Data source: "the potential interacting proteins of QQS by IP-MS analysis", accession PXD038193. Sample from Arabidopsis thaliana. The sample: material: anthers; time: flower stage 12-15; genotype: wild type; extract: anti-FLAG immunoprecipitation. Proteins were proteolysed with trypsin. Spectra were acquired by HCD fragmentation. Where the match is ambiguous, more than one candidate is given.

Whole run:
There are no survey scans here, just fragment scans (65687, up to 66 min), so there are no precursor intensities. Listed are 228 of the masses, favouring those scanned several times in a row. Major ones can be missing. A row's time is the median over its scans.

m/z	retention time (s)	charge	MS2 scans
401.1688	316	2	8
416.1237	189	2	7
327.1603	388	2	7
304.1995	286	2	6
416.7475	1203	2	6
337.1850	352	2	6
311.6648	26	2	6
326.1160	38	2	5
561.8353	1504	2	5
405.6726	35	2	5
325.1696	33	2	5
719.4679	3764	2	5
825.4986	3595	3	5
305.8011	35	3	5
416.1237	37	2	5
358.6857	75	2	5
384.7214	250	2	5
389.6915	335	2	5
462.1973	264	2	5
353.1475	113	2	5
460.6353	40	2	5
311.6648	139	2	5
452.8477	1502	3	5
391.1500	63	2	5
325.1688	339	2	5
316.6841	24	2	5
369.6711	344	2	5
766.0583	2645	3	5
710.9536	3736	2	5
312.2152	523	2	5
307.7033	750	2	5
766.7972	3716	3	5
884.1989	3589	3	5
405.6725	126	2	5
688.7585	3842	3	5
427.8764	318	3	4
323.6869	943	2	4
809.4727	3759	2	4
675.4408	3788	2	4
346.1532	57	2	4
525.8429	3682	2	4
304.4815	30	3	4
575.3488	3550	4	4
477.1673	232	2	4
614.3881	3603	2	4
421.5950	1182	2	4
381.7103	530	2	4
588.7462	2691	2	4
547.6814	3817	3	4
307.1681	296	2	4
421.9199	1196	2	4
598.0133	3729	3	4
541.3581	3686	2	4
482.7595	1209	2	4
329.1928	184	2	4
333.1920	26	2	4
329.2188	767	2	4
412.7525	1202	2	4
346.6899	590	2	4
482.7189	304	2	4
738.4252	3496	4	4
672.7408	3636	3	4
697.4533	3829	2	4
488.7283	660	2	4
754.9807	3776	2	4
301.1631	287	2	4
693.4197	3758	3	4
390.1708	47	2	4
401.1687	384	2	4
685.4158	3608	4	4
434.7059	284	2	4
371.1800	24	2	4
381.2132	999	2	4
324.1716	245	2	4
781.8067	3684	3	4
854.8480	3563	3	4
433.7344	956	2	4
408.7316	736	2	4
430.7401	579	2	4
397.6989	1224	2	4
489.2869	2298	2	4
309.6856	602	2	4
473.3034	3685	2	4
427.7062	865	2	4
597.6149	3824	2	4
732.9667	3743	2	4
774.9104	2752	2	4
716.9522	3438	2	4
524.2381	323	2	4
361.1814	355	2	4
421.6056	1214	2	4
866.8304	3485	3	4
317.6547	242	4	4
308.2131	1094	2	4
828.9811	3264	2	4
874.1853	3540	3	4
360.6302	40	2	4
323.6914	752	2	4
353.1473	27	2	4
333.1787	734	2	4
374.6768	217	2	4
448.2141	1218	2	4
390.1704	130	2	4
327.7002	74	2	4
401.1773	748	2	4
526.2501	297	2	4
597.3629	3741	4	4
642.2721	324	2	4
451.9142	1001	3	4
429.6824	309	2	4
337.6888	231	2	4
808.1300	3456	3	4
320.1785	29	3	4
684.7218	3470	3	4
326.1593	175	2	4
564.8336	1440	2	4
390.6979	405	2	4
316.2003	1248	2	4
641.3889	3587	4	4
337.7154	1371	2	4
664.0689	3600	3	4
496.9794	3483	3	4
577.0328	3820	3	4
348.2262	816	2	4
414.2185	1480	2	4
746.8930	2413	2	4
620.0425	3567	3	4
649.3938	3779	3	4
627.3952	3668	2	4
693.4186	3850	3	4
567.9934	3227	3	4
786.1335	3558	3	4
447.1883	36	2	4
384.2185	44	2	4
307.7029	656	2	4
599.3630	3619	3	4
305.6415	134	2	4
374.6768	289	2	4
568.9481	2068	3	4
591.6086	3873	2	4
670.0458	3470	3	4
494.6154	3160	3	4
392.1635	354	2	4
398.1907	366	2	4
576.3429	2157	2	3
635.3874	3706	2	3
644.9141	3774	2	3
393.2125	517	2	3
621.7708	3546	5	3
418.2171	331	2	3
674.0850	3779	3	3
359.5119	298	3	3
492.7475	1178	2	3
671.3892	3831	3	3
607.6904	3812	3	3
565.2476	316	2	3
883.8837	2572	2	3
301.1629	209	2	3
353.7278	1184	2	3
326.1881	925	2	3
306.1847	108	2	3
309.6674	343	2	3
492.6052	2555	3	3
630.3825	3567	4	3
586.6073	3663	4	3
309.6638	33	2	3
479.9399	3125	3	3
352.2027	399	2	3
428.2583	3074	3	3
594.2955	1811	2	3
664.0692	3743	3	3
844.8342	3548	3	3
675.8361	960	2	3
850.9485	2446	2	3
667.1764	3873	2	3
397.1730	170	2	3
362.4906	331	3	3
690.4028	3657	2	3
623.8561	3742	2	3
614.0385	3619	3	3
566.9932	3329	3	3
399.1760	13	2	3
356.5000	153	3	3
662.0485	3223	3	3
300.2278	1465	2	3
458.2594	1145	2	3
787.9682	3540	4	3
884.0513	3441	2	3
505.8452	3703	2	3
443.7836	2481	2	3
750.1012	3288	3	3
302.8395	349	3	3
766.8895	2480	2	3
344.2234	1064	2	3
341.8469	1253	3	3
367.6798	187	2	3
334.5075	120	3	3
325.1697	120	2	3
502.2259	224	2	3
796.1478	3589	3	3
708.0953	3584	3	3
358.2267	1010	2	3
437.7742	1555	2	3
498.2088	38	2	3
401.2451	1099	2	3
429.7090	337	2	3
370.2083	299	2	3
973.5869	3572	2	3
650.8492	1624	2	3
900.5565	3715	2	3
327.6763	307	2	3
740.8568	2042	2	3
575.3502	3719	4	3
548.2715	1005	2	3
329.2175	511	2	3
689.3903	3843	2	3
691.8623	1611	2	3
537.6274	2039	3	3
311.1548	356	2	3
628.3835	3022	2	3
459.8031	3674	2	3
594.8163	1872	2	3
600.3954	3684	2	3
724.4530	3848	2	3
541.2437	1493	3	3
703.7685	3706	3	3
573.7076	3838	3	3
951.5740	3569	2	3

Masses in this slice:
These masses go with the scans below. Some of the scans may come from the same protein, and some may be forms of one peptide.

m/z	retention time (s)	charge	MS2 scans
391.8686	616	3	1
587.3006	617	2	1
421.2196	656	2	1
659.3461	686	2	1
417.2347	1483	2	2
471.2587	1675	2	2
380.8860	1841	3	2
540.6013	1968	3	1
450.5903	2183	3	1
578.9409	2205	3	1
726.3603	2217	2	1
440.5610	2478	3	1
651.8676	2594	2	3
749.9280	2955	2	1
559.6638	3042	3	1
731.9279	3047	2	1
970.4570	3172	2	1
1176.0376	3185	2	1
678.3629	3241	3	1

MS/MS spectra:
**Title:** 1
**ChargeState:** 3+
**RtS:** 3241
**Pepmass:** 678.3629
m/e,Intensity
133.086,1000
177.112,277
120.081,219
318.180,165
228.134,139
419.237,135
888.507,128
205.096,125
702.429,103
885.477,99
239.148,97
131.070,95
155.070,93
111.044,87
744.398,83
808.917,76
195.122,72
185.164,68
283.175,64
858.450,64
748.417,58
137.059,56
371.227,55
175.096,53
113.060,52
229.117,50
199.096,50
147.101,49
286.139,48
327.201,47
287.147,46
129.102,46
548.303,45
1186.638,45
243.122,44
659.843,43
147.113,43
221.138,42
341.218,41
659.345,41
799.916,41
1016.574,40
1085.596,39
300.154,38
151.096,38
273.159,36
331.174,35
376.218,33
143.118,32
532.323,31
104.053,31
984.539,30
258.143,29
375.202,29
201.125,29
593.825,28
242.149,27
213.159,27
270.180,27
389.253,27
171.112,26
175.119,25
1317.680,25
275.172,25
Fragment annotation: 147.113 y1 +K, 275.172 y2 +Q, 376.218 y3 +T, 548.303 y5 +TA, 748.417 y7 +SI, 885.477 y8 +H, 984.539 y9 +V, 1085.596 y10 +T, 1186.638 y11 +T, 593.825 y11(2+), 1317.680 y12 +M, 659.345 y12(2+), 744.398 y14(2+) +GL, 808.917 y15(2+) +E, 858.450 y16(2+) +V, 205.096 b2 +FG, 318.180 b3 +I, 129.102 y1-18, 258.143 y2-17, 799.916 y15-18(2+), 270.180 int(GIV), 286.139 int(VEG), 300.154 int(EGL), 104.053 imm(M), 120.081 imm(F), 659.843 y12(2+) M+1
Best hit: FGIVEGLMTTVHSITATQK 99%
Source protein: Glyceraldehyde-3-phosphate dehydrogenase GAPC1, cytosolic (GAPC1, P25858) (or a close relative)

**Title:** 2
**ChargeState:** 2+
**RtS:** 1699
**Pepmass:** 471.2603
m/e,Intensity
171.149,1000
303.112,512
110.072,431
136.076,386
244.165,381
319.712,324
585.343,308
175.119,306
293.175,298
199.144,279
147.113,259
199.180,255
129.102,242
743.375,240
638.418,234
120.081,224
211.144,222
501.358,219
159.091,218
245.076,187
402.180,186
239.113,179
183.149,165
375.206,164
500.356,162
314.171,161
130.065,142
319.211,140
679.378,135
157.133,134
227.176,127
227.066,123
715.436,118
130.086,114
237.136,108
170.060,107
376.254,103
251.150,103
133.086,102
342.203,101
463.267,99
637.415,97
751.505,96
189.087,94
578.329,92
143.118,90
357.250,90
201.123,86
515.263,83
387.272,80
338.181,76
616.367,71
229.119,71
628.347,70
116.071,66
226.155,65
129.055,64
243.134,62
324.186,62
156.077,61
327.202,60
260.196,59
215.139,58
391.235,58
Fragment annotation: 303.112 y2 +HM[+15.9949], 402.180 y3 +V, 515.263 y4 +I, 628.347 y5 +L, 743.375 y6 +D, 199.144 b2 +VV, 314.171 b3 +D, 239.113 y2-64, 338.181 y3-64, 679.378 y6-64, 171.149 a2, 342.203 int(DLI), 110.072 imm(H)
Best hit: VVDLIVHM[+15.9949] 98%
Source protein: Glyceraldehyde-3-phosphate dehydrogenase GAPC1, cytosolic (GAPC1, P25858) (or a close relative)

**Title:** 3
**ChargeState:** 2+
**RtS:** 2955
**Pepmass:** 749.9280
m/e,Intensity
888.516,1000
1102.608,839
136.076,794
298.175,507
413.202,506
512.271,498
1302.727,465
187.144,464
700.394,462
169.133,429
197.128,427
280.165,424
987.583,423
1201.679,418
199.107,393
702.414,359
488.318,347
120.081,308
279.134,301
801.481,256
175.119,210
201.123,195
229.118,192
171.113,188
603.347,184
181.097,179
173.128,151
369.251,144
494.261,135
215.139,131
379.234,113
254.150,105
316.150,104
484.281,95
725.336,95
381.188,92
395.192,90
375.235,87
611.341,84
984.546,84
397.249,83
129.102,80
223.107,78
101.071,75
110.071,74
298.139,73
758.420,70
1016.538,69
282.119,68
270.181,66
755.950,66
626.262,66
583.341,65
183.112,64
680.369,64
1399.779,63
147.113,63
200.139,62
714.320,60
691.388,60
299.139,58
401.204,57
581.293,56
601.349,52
Fragment annotation: 175.119 y1 +R, 375.235 y3 +TV, 488.318 y4 +L, 603.347 y5 +D, 702.414 y6 +V, 801.481 y7 +V, 888.516 y8 +S, 987.583 y9 +V, 1102.608 y10 +D, 1201.679 y11 +V, 1302.727 y12 +T, 1399.779 y13 +P, 700.394 y13(2+), 197.128 b2 +VP, 298.175 b3 +T, 397.249 b4 +V, 512.271 b5 +D, 611.341 b6 +V, 691.388 y13-18(2+), 280.165 b3-18, 379.234 b4-18, 494.261 b5-18, 169.133 a2, 270.181 a3, 369.251 a4, 583.341 a6, 171.113 int(PT-28), 173.128 int(TV-28), 181.097 int(PT-18), 183.112 int(TV-18), 187.144 int(LT-28), 199.107 int(PT), 201.123 int(TV), 215.139 int(LT), 229.118 int(DL), 298.139 int(TVD-18), 316.150 int(TVD), 401.204 int(VDVS), 413.202 int(PTVD)
Best hit: VPTVDVSVVDLTVR 99%
Source protein: Glyceraldehyde-3-phosphate dehydrogenase GAPC1, cytosolic (GAPC1, P25858) (or a close relative)

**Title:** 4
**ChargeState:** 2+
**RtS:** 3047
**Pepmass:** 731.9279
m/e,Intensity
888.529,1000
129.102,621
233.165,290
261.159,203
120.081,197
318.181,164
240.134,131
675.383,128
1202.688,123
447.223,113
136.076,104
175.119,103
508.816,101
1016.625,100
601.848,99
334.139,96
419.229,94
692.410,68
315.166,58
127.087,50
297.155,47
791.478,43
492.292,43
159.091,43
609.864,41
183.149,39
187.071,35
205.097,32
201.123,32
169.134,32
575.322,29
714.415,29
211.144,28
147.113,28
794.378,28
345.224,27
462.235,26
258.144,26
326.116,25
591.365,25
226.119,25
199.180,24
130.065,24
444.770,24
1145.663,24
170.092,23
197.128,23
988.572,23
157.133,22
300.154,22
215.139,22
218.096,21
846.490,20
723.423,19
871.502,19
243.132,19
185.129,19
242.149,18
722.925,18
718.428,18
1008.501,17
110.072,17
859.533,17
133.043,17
Fragment annotation: 175.119 y1 +R, 345.224 y3 +GI, 492.292 y4 +F, 591.365 y5 +V, 692.410 y6 +T, 791.478 y7 +V, 888.529 y8 +P, 444.770 y8(2+), 1016.625 y9 +K, 508.816 y9(2+), 1145.663 y10 +E, 1202.688 y11 +G, 601.848 y11(2+), 675.383 y12(2+) +F, 261.159 b2 +LF, 318.181 b3 +G, 447.223 b4 +E, 575.322 b5 +K, 871.502 y8-17, 233.165 a2, 419.229 a4, 722.925 prec-18(2+), 169.134 int(PV-28), 187.071 int(GE), 197.128 int(PV), 201.123 int(VT), 205.097 int(FG), 240.134 int(EK-18), 258.144 int(EK), 297.155 int(GEK-18), 315.166 int(GEK), 334.139 int(FGE), 462.235 int(FGEK), 120.081 imm(F), 723.423 prec-18(2+) M+1
Best hit: LFGEKPVTVFGIR 99%
Source protein: Glyceraldehyde-3-phosphate dehydrogenase GAPC1, cytosolic (GAPC1, P25858) (or a close relative)

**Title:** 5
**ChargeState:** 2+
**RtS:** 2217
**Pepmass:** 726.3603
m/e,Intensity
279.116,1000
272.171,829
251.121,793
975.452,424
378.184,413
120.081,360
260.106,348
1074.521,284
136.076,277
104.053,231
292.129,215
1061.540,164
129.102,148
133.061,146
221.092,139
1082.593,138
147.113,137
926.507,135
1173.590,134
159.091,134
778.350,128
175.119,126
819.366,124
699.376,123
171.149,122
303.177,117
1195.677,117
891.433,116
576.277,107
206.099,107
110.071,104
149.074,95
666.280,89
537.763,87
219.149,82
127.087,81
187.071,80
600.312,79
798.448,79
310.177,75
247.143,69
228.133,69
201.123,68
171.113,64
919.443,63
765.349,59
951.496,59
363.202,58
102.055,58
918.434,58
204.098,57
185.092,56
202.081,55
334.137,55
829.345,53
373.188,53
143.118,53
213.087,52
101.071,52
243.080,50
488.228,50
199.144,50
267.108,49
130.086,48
Fragment annotation: 147.113 y1 +K, 310.177 y2 +Y, 576.277 y4 +HE, 819.366 y6 +NE, 918.434 y7 +V, 975.452 y8 +G, 488.228 y8(2+), 1074.521 y9 +V, 537.763 y9(2+), 1173.590 y10 +V, 279.116 b2 +MF, 378.184 b3 +V, 129.102 y1-18, 130.086 y1-17, 251.121 a2, 171.149 int(VV-28), 199.144 int(VV), 219.149 int(FV-28), 247.143 int(FV), 267.108 int(EH), 102.055 imm(E), 104.053 imm(M), 110.071 imm(H), 120.081 imm(F), 136.076 imm(Y), 919.443 y7 M+1
Best hit: MFVVGVNEHEYK 90%
Source protein: Glyceraldehyde-3-phosphate dehydrogenase GAPC1, cytosolic (GAPC1, P25858) (or a close relative)

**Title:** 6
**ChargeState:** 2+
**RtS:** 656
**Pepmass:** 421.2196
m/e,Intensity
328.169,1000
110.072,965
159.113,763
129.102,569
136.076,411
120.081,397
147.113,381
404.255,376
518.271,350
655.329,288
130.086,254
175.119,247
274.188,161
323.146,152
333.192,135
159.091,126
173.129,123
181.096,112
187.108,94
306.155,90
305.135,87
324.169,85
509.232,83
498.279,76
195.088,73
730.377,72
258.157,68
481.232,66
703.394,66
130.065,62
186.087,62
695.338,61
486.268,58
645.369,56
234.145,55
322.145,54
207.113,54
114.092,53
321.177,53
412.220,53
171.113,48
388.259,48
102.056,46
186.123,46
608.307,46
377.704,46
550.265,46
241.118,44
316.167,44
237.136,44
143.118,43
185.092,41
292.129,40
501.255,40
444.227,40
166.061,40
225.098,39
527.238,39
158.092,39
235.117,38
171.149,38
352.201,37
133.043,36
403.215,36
Fragment annotation: 147.113 y1 +K, 333.192 y2 +W, 518.271 y4 +GQ, 655.329 y5 +H, 328.169 y5(2+), 377.704 y6(2+) +V, 187.108 b2 +SV, 324.169 b3 +H, 129.102 y1-18, 130.086 y1-17, 316.167 y2-17, 444.227 y3-17, 306.155 b3-18, 159.113 a2, 158.092 int(GQ-28), 186.087 int(GQ), 195.088 int(HG), 237.136 int(VH), 323.146 int(HGQ), 110.072 imm(H), 159.091 imm(W)
Best hit: SVHGQWK 95%
Source protein: Glyceraldehyde-3-phosphate dehydrogenase GAPC1, cytosolic (GAPC1, P25858) (or a close relative)

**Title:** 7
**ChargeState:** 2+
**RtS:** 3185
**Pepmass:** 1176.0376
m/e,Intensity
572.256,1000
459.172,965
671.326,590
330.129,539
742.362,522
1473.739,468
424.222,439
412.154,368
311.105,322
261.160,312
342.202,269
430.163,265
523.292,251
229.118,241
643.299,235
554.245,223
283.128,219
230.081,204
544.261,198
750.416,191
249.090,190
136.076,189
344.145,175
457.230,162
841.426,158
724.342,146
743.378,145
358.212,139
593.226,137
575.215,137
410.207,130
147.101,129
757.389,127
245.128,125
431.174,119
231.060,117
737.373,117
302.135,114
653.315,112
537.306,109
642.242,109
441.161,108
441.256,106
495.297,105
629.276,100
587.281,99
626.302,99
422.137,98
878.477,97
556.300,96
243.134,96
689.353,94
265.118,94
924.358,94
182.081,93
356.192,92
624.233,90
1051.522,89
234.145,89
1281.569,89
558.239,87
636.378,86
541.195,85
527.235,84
Fragment annotation: 182.081 y1 +Y, 283.128 y2 +T, 430.163 y3 +M[+15.9949], 593.226 y4 +Y, 924.358 y7 +TTE, 1281.569 y10 +PFI, 231.060 b2 +DD, 330.129 b3 +V, 459.172 b4 +E, 572.256 b5 +L, 671.326 b6 +V, 742.362 b7 +A, 841.426 b8 +V, 265.118 y2-18, 412.154 y3-18, 575.215 y4-18, 441.161 b4-18, 554.245 b5-18, 653.315 b6-18, 302.135 a3, 431.174 a4, 544.261 a5, 229.118 int(VE), 243.134 int(EL), 245.128 int(PF), 249.090 int(M[+15.9949]T), 261.160 int(FI), 311.105 int(YM[+15.9949]), 342.202 int(VEL), 344.145 int(DVE), 358.212 int(PFI), 457.230 int(DVEL), 541.195 int(TEYM[+15.9949]), 689.353 int(PFITTE), 136.076 imm(Y)
Best hit: DDVELVAVNDPFITTEYM[+15.9949]TY 99%
Source protein: Glyceraldehyde-3-phosphate dehydrogenase GAPC1, cytosolic (GAPC1, P25858) (or a close relative)

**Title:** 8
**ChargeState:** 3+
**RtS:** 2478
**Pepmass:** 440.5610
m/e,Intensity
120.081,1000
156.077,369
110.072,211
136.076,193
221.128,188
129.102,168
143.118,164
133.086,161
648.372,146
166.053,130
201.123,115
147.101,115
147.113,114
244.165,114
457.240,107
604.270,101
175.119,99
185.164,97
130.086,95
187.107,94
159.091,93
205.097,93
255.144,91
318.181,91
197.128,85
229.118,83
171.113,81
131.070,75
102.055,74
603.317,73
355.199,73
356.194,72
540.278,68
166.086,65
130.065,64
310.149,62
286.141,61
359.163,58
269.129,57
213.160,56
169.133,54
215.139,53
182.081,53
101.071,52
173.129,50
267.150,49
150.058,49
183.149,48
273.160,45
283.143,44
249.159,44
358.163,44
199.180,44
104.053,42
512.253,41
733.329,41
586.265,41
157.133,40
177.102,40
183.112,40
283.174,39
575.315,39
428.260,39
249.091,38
Relative to scan 1, the neutral mass is about 713.41 Da lighter. The peaks in common include that scan's b2 and b3. Moved by the same mass: scan 1's y12 to 604.270 (y5 here).
Fragment annotation: 156.077 y1 +H, 255.144 y2 +V, 356.194 y3 +T, 457.240 y4 +T, 604.270 y5 +M[+15.9949], 205.097 b2 +FG, 318.181 b3 +I, 603.317 b6 +VEG, 540.278 y5-64, 586.265 y5-18, 177.102 a2, 575.315 a6, 286.141 int(VEG), 102.055 imm(E), 104.053 imm(M), 110.072 imm(H), 120.081 imm(F)
Best hit: FGIVEGLM[+15.9949]TTVH 99%
Source protein: Glyceraldehyde-3-phosphate dehydrogenase GAPC1, cytosolic (GAPC1, P25858) (or a close relative)

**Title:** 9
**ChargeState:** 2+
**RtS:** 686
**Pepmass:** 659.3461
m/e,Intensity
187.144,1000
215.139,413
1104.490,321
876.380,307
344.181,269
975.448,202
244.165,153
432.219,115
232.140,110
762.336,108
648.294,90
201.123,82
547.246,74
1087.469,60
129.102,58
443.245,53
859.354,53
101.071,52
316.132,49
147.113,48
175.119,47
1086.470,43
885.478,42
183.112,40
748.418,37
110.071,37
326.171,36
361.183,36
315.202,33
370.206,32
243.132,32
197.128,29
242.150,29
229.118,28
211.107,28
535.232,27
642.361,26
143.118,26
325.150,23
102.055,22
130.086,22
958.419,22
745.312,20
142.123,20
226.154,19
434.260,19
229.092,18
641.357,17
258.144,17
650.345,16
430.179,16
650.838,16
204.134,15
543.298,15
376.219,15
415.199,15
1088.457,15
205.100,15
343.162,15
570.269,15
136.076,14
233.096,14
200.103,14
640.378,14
Relative to scan 1, this peptide measures about 715.39 Da lighter. The peaks in common include scan 1's y1, y3, y7 and y8.
Fragment annotation: 147.113 y1 +K, 376.219 y3 +TQ, 748.418 y7, 885.478 y8 +H, 443.245 y8(2+), 543.298 y10(2+) +TV, 233.096 b2 +MT, 570.269 b5 +TVH, 129.102 y1-18, 130.086 y1-17, 258.144 y2-17, 316.132 b3-18, 415.199 b4-18, 205.100 a2, 650.345 prec-18(2+), 650.838 prec-17(2+), 101.071 imm(Q), 110.071 imm(H)
Best hit: MTTVHSITATQK 90%
Source protein: Glyceraldehyde-3-phosphate dehydrogenase GAPC1, cytosolic (GAPC1, P25858) (or a close relative)
Probably co-isolated: TIEVNNTDAEGR, 2+, precursor 659.82. Ions: 175.119 y1, 215.139 b2, 232.140 y2, 344.181 b3, 361.183 y3, 432.219 y4, 547.246 y5, 648.294 y6, 762.336 y7, 876.380 y8, 975.448 y9, 1104.490 y10

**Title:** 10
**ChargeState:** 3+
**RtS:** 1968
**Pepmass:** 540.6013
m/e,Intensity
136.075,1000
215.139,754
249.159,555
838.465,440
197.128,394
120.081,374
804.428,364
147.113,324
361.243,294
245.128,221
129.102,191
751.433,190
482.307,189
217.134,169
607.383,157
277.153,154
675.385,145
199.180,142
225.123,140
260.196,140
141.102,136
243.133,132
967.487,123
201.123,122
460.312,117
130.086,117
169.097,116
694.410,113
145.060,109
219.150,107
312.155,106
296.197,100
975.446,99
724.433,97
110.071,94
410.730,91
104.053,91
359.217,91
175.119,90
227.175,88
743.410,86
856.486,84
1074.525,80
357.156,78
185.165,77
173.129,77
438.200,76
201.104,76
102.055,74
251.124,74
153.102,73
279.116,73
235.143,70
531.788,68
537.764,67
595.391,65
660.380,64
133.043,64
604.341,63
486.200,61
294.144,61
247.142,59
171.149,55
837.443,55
Fragment annotation: 147.113 y1 +K, 975.446 y8, 1074.525 y9 +V, 537.764 y9(2+), 169.097 b2 +AP, 129.102 y1-18, 130.086 y1-17, 141.102 a2, 102.055 imm(E), 104.053 imm(M), 110.071 imm(H), 120.081 imm(F), 136.075 imm(Y)
Best hit: APMFVVGVNEHEYK 50%; or another sequence or form 50%
Source protein: Glyceraldehyde-3-phosphate dehydrogenase GAPC1, cytosolic (GAPC1, P25858) (or a close relative), if the peptide is right

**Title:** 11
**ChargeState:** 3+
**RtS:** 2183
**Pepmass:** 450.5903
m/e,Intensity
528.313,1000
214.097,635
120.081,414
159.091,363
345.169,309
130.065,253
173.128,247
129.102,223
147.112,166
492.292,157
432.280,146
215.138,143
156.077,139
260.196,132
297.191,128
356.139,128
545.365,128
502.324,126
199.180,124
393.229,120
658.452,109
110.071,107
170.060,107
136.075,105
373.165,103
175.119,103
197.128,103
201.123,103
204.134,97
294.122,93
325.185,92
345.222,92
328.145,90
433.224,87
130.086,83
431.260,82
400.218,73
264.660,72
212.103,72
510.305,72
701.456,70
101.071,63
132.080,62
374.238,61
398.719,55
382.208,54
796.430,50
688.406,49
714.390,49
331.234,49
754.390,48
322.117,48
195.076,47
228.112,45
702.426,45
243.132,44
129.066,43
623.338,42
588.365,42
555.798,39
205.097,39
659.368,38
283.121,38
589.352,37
Fragment annotation: 175.119 y1 +R, 345.222 y3 +GI, 492.292 y4 +F, 205.097 b2 +FG, 120.081 imm(F)
Best hit: FGEKPVTVFGIR 30%; or another sequence or form 70%
Source protein: Glyceraldehyde-3-phosphate dehydrogenase GAPC1, cytosolic (GAPC1, P25858) (or a close relative), if the peptide is right

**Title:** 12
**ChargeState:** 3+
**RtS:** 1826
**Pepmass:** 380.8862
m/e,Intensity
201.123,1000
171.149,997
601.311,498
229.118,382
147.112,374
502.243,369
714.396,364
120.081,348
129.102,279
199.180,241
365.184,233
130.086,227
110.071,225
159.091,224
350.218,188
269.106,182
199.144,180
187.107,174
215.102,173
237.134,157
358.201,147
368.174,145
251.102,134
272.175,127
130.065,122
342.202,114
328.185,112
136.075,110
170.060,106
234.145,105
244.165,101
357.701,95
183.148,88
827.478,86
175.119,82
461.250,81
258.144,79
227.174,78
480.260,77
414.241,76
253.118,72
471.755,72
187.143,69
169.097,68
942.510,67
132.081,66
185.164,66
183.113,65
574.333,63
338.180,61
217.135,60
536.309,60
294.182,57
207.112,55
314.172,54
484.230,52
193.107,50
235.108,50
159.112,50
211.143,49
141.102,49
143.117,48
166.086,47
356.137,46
Against scan 2, this peptide measures about 199.13 Da heavier. The peaks in common include that scan's b2 and b3. Shifted by that mass: scan 2's y2 to 502.243 (y4 here), y3 to 601.311 (y5 here), y4 to 714.396 (y6 here), y5 to 827.478 (y7 here), y6 to 942.510 (y8 here).
Fragment annotation: 147.112 y1 +K, 234.145 y2 +S, 365.184 y3 +M, 502.243 y4 +H, 601.311 y5 +V, 714.396 y6 +I, 357.701 y6(2+), 827.478 y7 +L, 414.241 y7(2+), 942.510 y8 +D, 471.755 y8(2+), 199.144 b2 +VV, 314.172 b3 +D, 129.102 y1-18, 130.086 y1-17, 484.230 y4-18, 171.149 a2, 328.185 int(VDL), 342.202 int(DLI), 350.218 int(IVH), 356.137 int(HMS), 368.174 int(VHM), 110.071 imm(H)
Best hit: VVDLIVHMSK 99%
Source protein: Glyceraldehyde-3-phosphate dehydrogenase GAPC1, cytosolic (GAPC1, P25858) (or a close relative)

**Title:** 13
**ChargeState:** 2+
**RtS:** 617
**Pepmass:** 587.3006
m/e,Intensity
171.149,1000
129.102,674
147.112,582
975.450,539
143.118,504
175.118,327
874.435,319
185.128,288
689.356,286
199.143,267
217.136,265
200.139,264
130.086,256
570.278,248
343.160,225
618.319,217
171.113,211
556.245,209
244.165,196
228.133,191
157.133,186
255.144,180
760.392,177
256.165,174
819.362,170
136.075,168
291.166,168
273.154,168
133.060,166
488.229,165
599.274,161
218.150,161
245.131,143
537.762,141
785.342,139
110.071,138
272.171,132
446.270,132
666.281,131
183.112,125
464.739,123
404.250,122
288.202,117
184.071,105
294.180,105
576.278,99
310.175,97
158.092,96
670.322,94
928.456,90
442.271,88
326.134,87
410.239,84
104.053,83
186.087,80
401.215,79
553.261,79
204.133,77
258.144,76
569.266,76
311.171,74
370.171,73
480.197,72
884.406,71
Against scan 5, the neutral mass is about 278.12 Da lighter. Shared peaks include scan 5's y1, y2, y4, y6, y8, y8(2+) and y9(2+).
Fragment annotation: 147.112 y1 +K, 310.175 y2 +Y, 576.278 y4 +HE, 819.362 y6 +NE, 975.450 y8 +GV, 488.229 y8(2+), 537.762 y9(2+) +V, 199.143 b2 +VV, 256.165 b3 +G, 129.102 y1-18, 130.086 y1-17, 171.149 a2, 343.160 int(VNE), 110.071 imm(H), 136.075 imm(Y)
Best hit: VVGVNEHEYK 99%
Source protein: Glyceraldehyde-3-phosphate dehydrogenase GAPC1, cytosolic (GAPC1, P25858) (or a close relative)

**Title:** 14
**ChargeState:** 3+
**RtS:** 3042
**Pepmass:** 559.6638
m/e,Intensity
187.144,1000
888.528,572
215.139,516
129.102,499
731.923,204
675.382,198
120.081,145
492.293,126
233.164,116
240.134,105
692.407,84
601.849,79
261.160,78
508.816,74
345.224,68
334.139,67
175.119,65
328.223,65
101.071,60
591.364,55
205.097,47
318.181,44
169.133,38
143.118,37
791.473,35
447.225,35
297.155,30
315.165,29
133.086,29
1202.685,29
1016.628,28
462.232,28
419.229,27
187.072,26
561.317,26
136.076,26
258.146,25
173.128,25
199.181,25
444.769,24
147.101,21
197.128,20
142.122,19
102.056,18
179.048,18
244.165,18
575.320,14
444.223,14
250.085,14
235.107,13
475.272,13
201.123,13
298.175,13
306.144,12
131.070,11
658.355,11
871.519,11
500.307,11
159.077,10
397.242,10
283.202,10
Relative to scan 4, this peptide measures about 214.13 Da heavier. Recurring here: scan 4's y7, y8, y8(2+), y9, y9(2+), y11, y11(2+) and y12(2+).
Fragment annotation: 175.119 y1 +R, 345.224 y3 +GI, 492.293 y4 +F, 591.364 y5 +V, 692.407 y6 +T, 791.473 y7 +V, 888.528 y8 +P, 444.769 y8(2+), 1016.628 y9 +K, 508.816 y9(2+), 1202.685 y11 +GE, 601.849 y11(2+), 675.382 y12(2+) +F, 731.923 y13(2+) +L, 215.139 b2 +TL, 328.223 b3 +L, 500.307 y9-17(2+), 197.128 b2-18, 187.144 a2, 159.077 int(GE-28), 173.128 int(VT-28), 187.072 int(GE), 201.123 int(VT), 205.097 int(FG), 233.164 int(LF-28), 240.134 int(EK-18), 258.146 int(EK), 261.160 int(LF), 297.155 int(GEK-18), 298.175 int(PVT), 315.165 int(GEK), 318.181 int(LFG), 334.139 int(FGE), 397.242 int(PVTV), 447.225 int(LFGE), 462.232 int(FGEK), 102.056 imm(E), 120.081 imm(F)
Best hit: TLLFGEKPVTVFGIR 99%
Source protein: Glyceraldehyde-3-phosphate dehydrogenase GAPC1, cytosolic (GAPC1, P25858) (or a close relative)

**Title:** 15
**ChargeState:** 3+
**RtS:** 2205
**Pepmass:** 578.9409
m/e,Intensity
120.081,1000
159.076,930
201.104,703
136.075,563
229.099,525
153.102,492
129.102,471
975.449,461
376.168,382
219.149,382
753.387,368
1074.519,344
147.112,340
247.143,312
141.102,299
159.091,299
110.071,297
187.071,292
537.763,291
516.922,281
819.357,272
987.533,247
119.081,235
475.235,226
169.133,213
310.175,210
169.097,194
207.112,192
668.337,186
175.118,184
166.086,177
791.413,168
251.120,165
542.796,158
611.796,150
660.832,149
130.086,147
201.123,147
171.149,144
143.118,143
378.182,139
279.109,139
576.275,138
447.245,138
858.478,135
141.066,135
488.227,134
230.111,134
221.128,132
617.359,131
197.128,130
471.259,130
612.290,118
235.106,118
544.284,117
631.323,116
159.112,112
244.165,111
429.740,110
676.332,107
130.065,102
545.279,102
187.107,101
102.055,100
Relative to scan 5, the neutral mass is about 283.09 Da heavier. Recurring here: that scan's y1, y2, y4, y6, y8, y8(2+), y9 and y9(2+).
Fragment annotation: 147.112 y1 +K, 310.175 y2 +Y, 576.275 y4 +HE, 819.357 y6 +NE, 975.449 y8 +GV, 488.227 y8(2+), 1074.519 y9 +V, 537.763 y9(2+), 660.832 y11(2+) +FV, 516.922 y13(3+) +PM, 187.071 b2 +DA, 129.102 y1-18, 130.086 y1-17, 159.076 a2, 376.168 int(PMF), 378.182 int(MFV), 475.235 int(PMFV), 631.323 int(PMFVVG), 102.055 imm(E), 110.071 imm(H), 120.081 imm(F), 136.075 imm(Y)
Best hit: DAPMFVVGVNEHEYK 99%
Source protein: Glyceraldehyde-3-phosphate dehydrogenase GAPC1, cytosolic (GAPC1, P25858) (or a close relative)

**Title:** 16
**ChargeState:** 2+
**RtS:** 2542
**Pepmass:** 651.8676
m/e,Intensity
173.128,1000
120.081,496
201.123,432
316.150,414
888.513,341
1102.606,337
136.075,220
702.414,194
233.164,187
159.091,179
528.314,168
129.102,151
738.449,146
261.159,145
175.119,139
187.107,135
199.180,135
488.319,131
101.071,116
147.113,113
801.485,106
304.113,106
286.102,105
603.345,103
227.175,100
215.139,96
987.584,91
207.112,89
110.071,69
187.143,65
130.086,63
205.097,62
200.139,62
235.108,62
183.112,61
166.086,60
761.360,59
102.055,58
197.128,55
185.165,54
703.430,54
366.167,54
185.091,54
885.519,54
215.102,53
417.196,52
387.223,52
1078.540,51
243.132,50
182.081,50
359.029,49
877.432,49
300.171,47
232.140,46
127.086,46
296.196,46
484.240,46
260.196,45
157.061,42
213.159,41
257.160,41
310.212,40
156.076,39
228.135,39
Compared with scan 3, this peptide measures about 196.12 Da lighter. Recurring here: scan 3's y1, y4, y5, y6, y7, y8, y9 and y10. Shifted by that mass: that scan's b4 to 201.123 (b2 here), b5 to 316.150 (b3 here).
Fragment annotation: 175.119 y1 +R, 488.319 y4 +LTV, 603.345 y5 +D, 702.414 y6 +V, 801.485 y7 +V, 888.513 y8 +S, 987.584 y9 +V, 1102.606 y10 +D, 201.123 b2 +TV, 316.150 b3 +D, 257.160 y2-17, 183.112 b2-18, 484.240 b5-18, 173.128 a2, 187.107 int(VS), 187.143 int(LT-28), 197.128 int(LT-18), 215.102 int(VD), 215.139 int(LT)
Best hit: TVDVSVVDLTVR 99%
Source protein: Glyceraldehyde-3-phosphate dehydrogenase GAPC1, cytosolic (GAPC1, P25858) (or a close relative)

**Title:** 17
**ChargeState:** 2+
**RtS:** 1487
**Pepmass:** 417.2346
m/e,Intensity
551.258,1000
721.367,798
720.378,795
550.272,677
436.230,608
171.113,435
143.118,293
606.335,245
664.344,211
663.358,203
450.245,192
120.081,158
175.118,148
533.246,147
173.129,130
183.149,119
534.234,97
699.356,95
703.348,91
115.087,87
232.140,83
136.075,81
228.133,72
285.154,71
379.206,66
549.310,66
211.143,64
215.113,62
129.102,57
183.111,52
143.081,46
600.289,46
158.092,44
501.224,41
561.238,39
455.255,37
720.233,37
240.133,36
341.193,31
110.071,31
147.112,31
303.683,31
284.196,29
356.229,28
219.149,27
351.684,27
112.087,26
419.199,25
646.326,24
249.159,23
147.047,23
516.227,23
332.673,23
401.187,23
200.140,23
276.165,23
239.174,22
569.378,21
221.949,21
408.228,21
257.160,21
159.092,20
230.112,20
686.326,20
Fragment annotation: 175.118 y1 +R, 232.140 y2 +G, 379.206 y3 +F, 436.230 y4 +G, 550.272 y5 +N, 663.358 y6 +I, 720.378 y7 +G, 171.113 b2 +IG, 284.196 b3 +I, 158.092 y1-17, 215.113 y2-17, 419.199 y4-17, 533.246 y5-17, 646.326 y6-17, 703.348 y7-17, 143.118 a2, 408.228 prec-18(2+), 200.140 int(IN-28), 228.133 int(IN), 285.154 int(GIN), 112.087 imm(R-17), 120.081 imm(F)
Best hit: IGINGFGR 98%
Source protein: Glyceraldehyde-3-phosphate dehydrogenase GAPC1, cytosolic (GAPC1, P25858) (or a close relative)

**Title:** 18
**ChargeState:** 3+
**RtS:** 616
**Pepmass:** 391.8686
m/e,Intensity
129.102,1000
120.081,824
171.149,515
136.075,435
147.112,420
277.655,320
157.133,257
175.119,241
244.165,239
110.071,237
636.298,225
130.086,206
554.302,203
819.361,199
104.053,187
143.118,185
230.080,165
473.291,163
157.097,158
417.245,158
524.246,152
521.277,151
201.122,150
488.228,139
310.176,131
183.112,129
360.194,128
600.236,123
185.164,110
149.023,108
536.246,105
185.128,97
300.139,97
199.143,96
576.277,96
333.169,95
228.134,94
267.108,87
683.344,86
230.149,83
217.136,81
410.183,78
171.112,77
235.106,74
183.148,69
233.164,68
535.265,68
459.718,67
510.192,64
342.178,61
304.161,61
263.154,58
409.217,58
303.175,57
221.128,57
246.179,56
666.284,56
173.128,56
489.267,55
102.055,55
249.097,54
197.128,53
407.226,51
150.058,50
Same neutral mass as scan 13, in a different charge state and at about the same time. Recurring here: scan 13's b2, y1, y2, y4, y6 and y8(2+).
Fragment annotation: 147.112 y1 +K, 310.176 y2 +Y, 576.277 y4 +HE, 819.361 y6 +NE, 410.183 y6(2+), 459.718 y7(2+) +V, 488.228 y8(2+) +G, 199.143 b2 +VV, 129.102 y1-18, 130.086 y1-17, 171.149 a2, 510.192 int(NEHE), 102.055 imm(E), 110.071 imm(H), 136.075 imm(Y)
Best hit: VVGVNEHEYK 99%
Source protein: Glyceraldehyde-3-phosphate dehydrogenase GAPC1, cytosolic (GAPC1, P25858) (or a close relative)

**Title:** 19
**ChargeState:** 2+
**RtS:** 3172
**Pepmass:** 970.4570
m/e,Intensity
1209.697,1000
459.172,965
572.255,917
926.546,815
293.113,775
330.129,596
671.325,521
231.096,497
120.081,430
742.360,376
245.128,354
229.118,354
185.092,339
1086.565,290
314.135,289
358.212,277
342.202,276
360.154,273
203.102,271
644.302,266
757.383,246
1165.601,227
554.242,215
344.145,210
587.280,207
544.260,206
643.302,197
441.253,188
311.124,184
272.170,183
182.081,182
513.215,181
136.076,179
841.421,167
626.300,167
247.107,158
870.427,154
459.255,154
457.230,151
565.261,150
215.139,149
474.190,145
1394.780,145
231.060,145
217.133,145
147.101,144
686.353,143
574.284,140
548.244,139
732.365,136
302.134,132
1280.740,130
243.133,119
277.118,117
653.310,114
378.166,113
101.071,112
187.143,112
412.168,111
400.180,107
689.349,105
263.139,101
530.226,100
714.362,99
Compared with scan 7, the neutral mass is about 411.16 Da lighter. Recurring here: that scan's b2, b3, b4, b5, b6, b7, b8 and y1. Shifted by that mass: that scan's y10 to 870.427 (y7 here).
Fragment annotation: 182.081 y1 +Y, 311.124 y2 +E, 412.168 y3 +T, 513.215 y4 +T, 626.300 y5 +I, 870.427 y7 +PF, 231.060 b2 +DD, 330.129 b3 +V, 459.172 b4 +E, 572.255 b5 +L, 671.325 b6 +V, 742.360 b7 +A, 841.421 b8 +V, 293.113 y2-18, 554.242 b5-18, 653.310 b6-18, 302.134 a3, 544.260 a5, 714.362 a7, 342.202 int(VEL), 344.145 int(DVE), 358.212 int(PFI), 360.154 int(DPF), 400.180 int(AVND), 457.230 int(DVEL), 459.255 int(PFIT), 689.349 int(PFITTE), 120.081 imm(F), 136.076 imm(Y)
Best hit: DDVELVAVNDPFITTEY 99%
Source protein: Glyceraldehyde-3-phosphate dehydrogenase GAPC1, cytosolic (GAPC1, P25858) (or a close relative)

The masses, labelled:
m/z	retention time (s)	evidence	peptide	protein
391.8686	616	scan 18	VVGVNEHEYK	GAPC1 (or a close relative)
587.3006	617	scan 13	VVGVNEHEYK	GAPC1 (or a close relative)
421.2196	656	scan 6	SVHGQWK	GAPC1 (or a close relative)
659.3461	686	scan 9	MTTVHSITATQK	GAPC1 (or a close relative)
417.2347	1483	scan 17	IGINGFGR	GAPC1 (or a close relative)
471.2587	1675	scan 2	VVDLIVHM[+15.9949]	GAPC1 (or a close relative)
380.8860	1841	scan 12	VVDLIVHMSK	GAPC1 (or a close relative)
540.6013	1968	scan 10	APMFVVGVNEHEYK (only a guess)	GAPC1 (or a close relative), if the peptide is right
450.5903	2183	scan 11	FGEKPVTVFGIR (only a guess)	GAPC1 (or a close relative), if the peptide is right
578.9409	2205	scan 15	DAPMFVVGVNEHEYK	GAPC1 (or a close relative)
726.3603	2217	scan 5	MFVVGVNEHEYK	GAPC1 (or a close relative)
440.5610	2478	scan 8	FGIVEGLM[+15.9949]TTVH	GAPC1 (or a close relative)
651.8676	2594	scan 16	TVDVSVVDLTVR	GAPC1 (or a close relative)
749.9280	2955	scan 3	VPTVDVSVVDLTVR	GAPC1 (or a close relative)
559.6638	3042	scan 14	TLLFGEKPVTVFGIR	GAPC1 (or a close relative)
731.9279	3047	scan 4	LFGEKPVTVFGIR	GAPC1 (or a close relative)
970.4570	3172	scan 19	DDVELVAVNDPFITTEY	GAPC1 (or a close relative)
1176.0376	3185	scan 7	DDVELVAVNDPFITTEYM[+15.9949]TY	GAPC1 (or a close relative)
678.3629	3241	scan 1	FGIVEGLMTTVHSITATQK	GAPC1 (or a close relative)

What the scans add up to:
- Scans 1, 2, 3, 4, 5, 6, 7, 8, 9, 12, 13, 14, 15, 16, 17, 18 and 19: 16 peptides of Glyceraldehyde-3-phosphate dehydrogenase GAPC1, cytosolic (GAPC1, P25858). These scans cover residues 8-15, 28-47, 53-59, 70-84, 131-145, 172-190, 239-252 and 328-337 of its 338 residues. Each could also come from a close relative. Scans 10 and 11 may belong here too.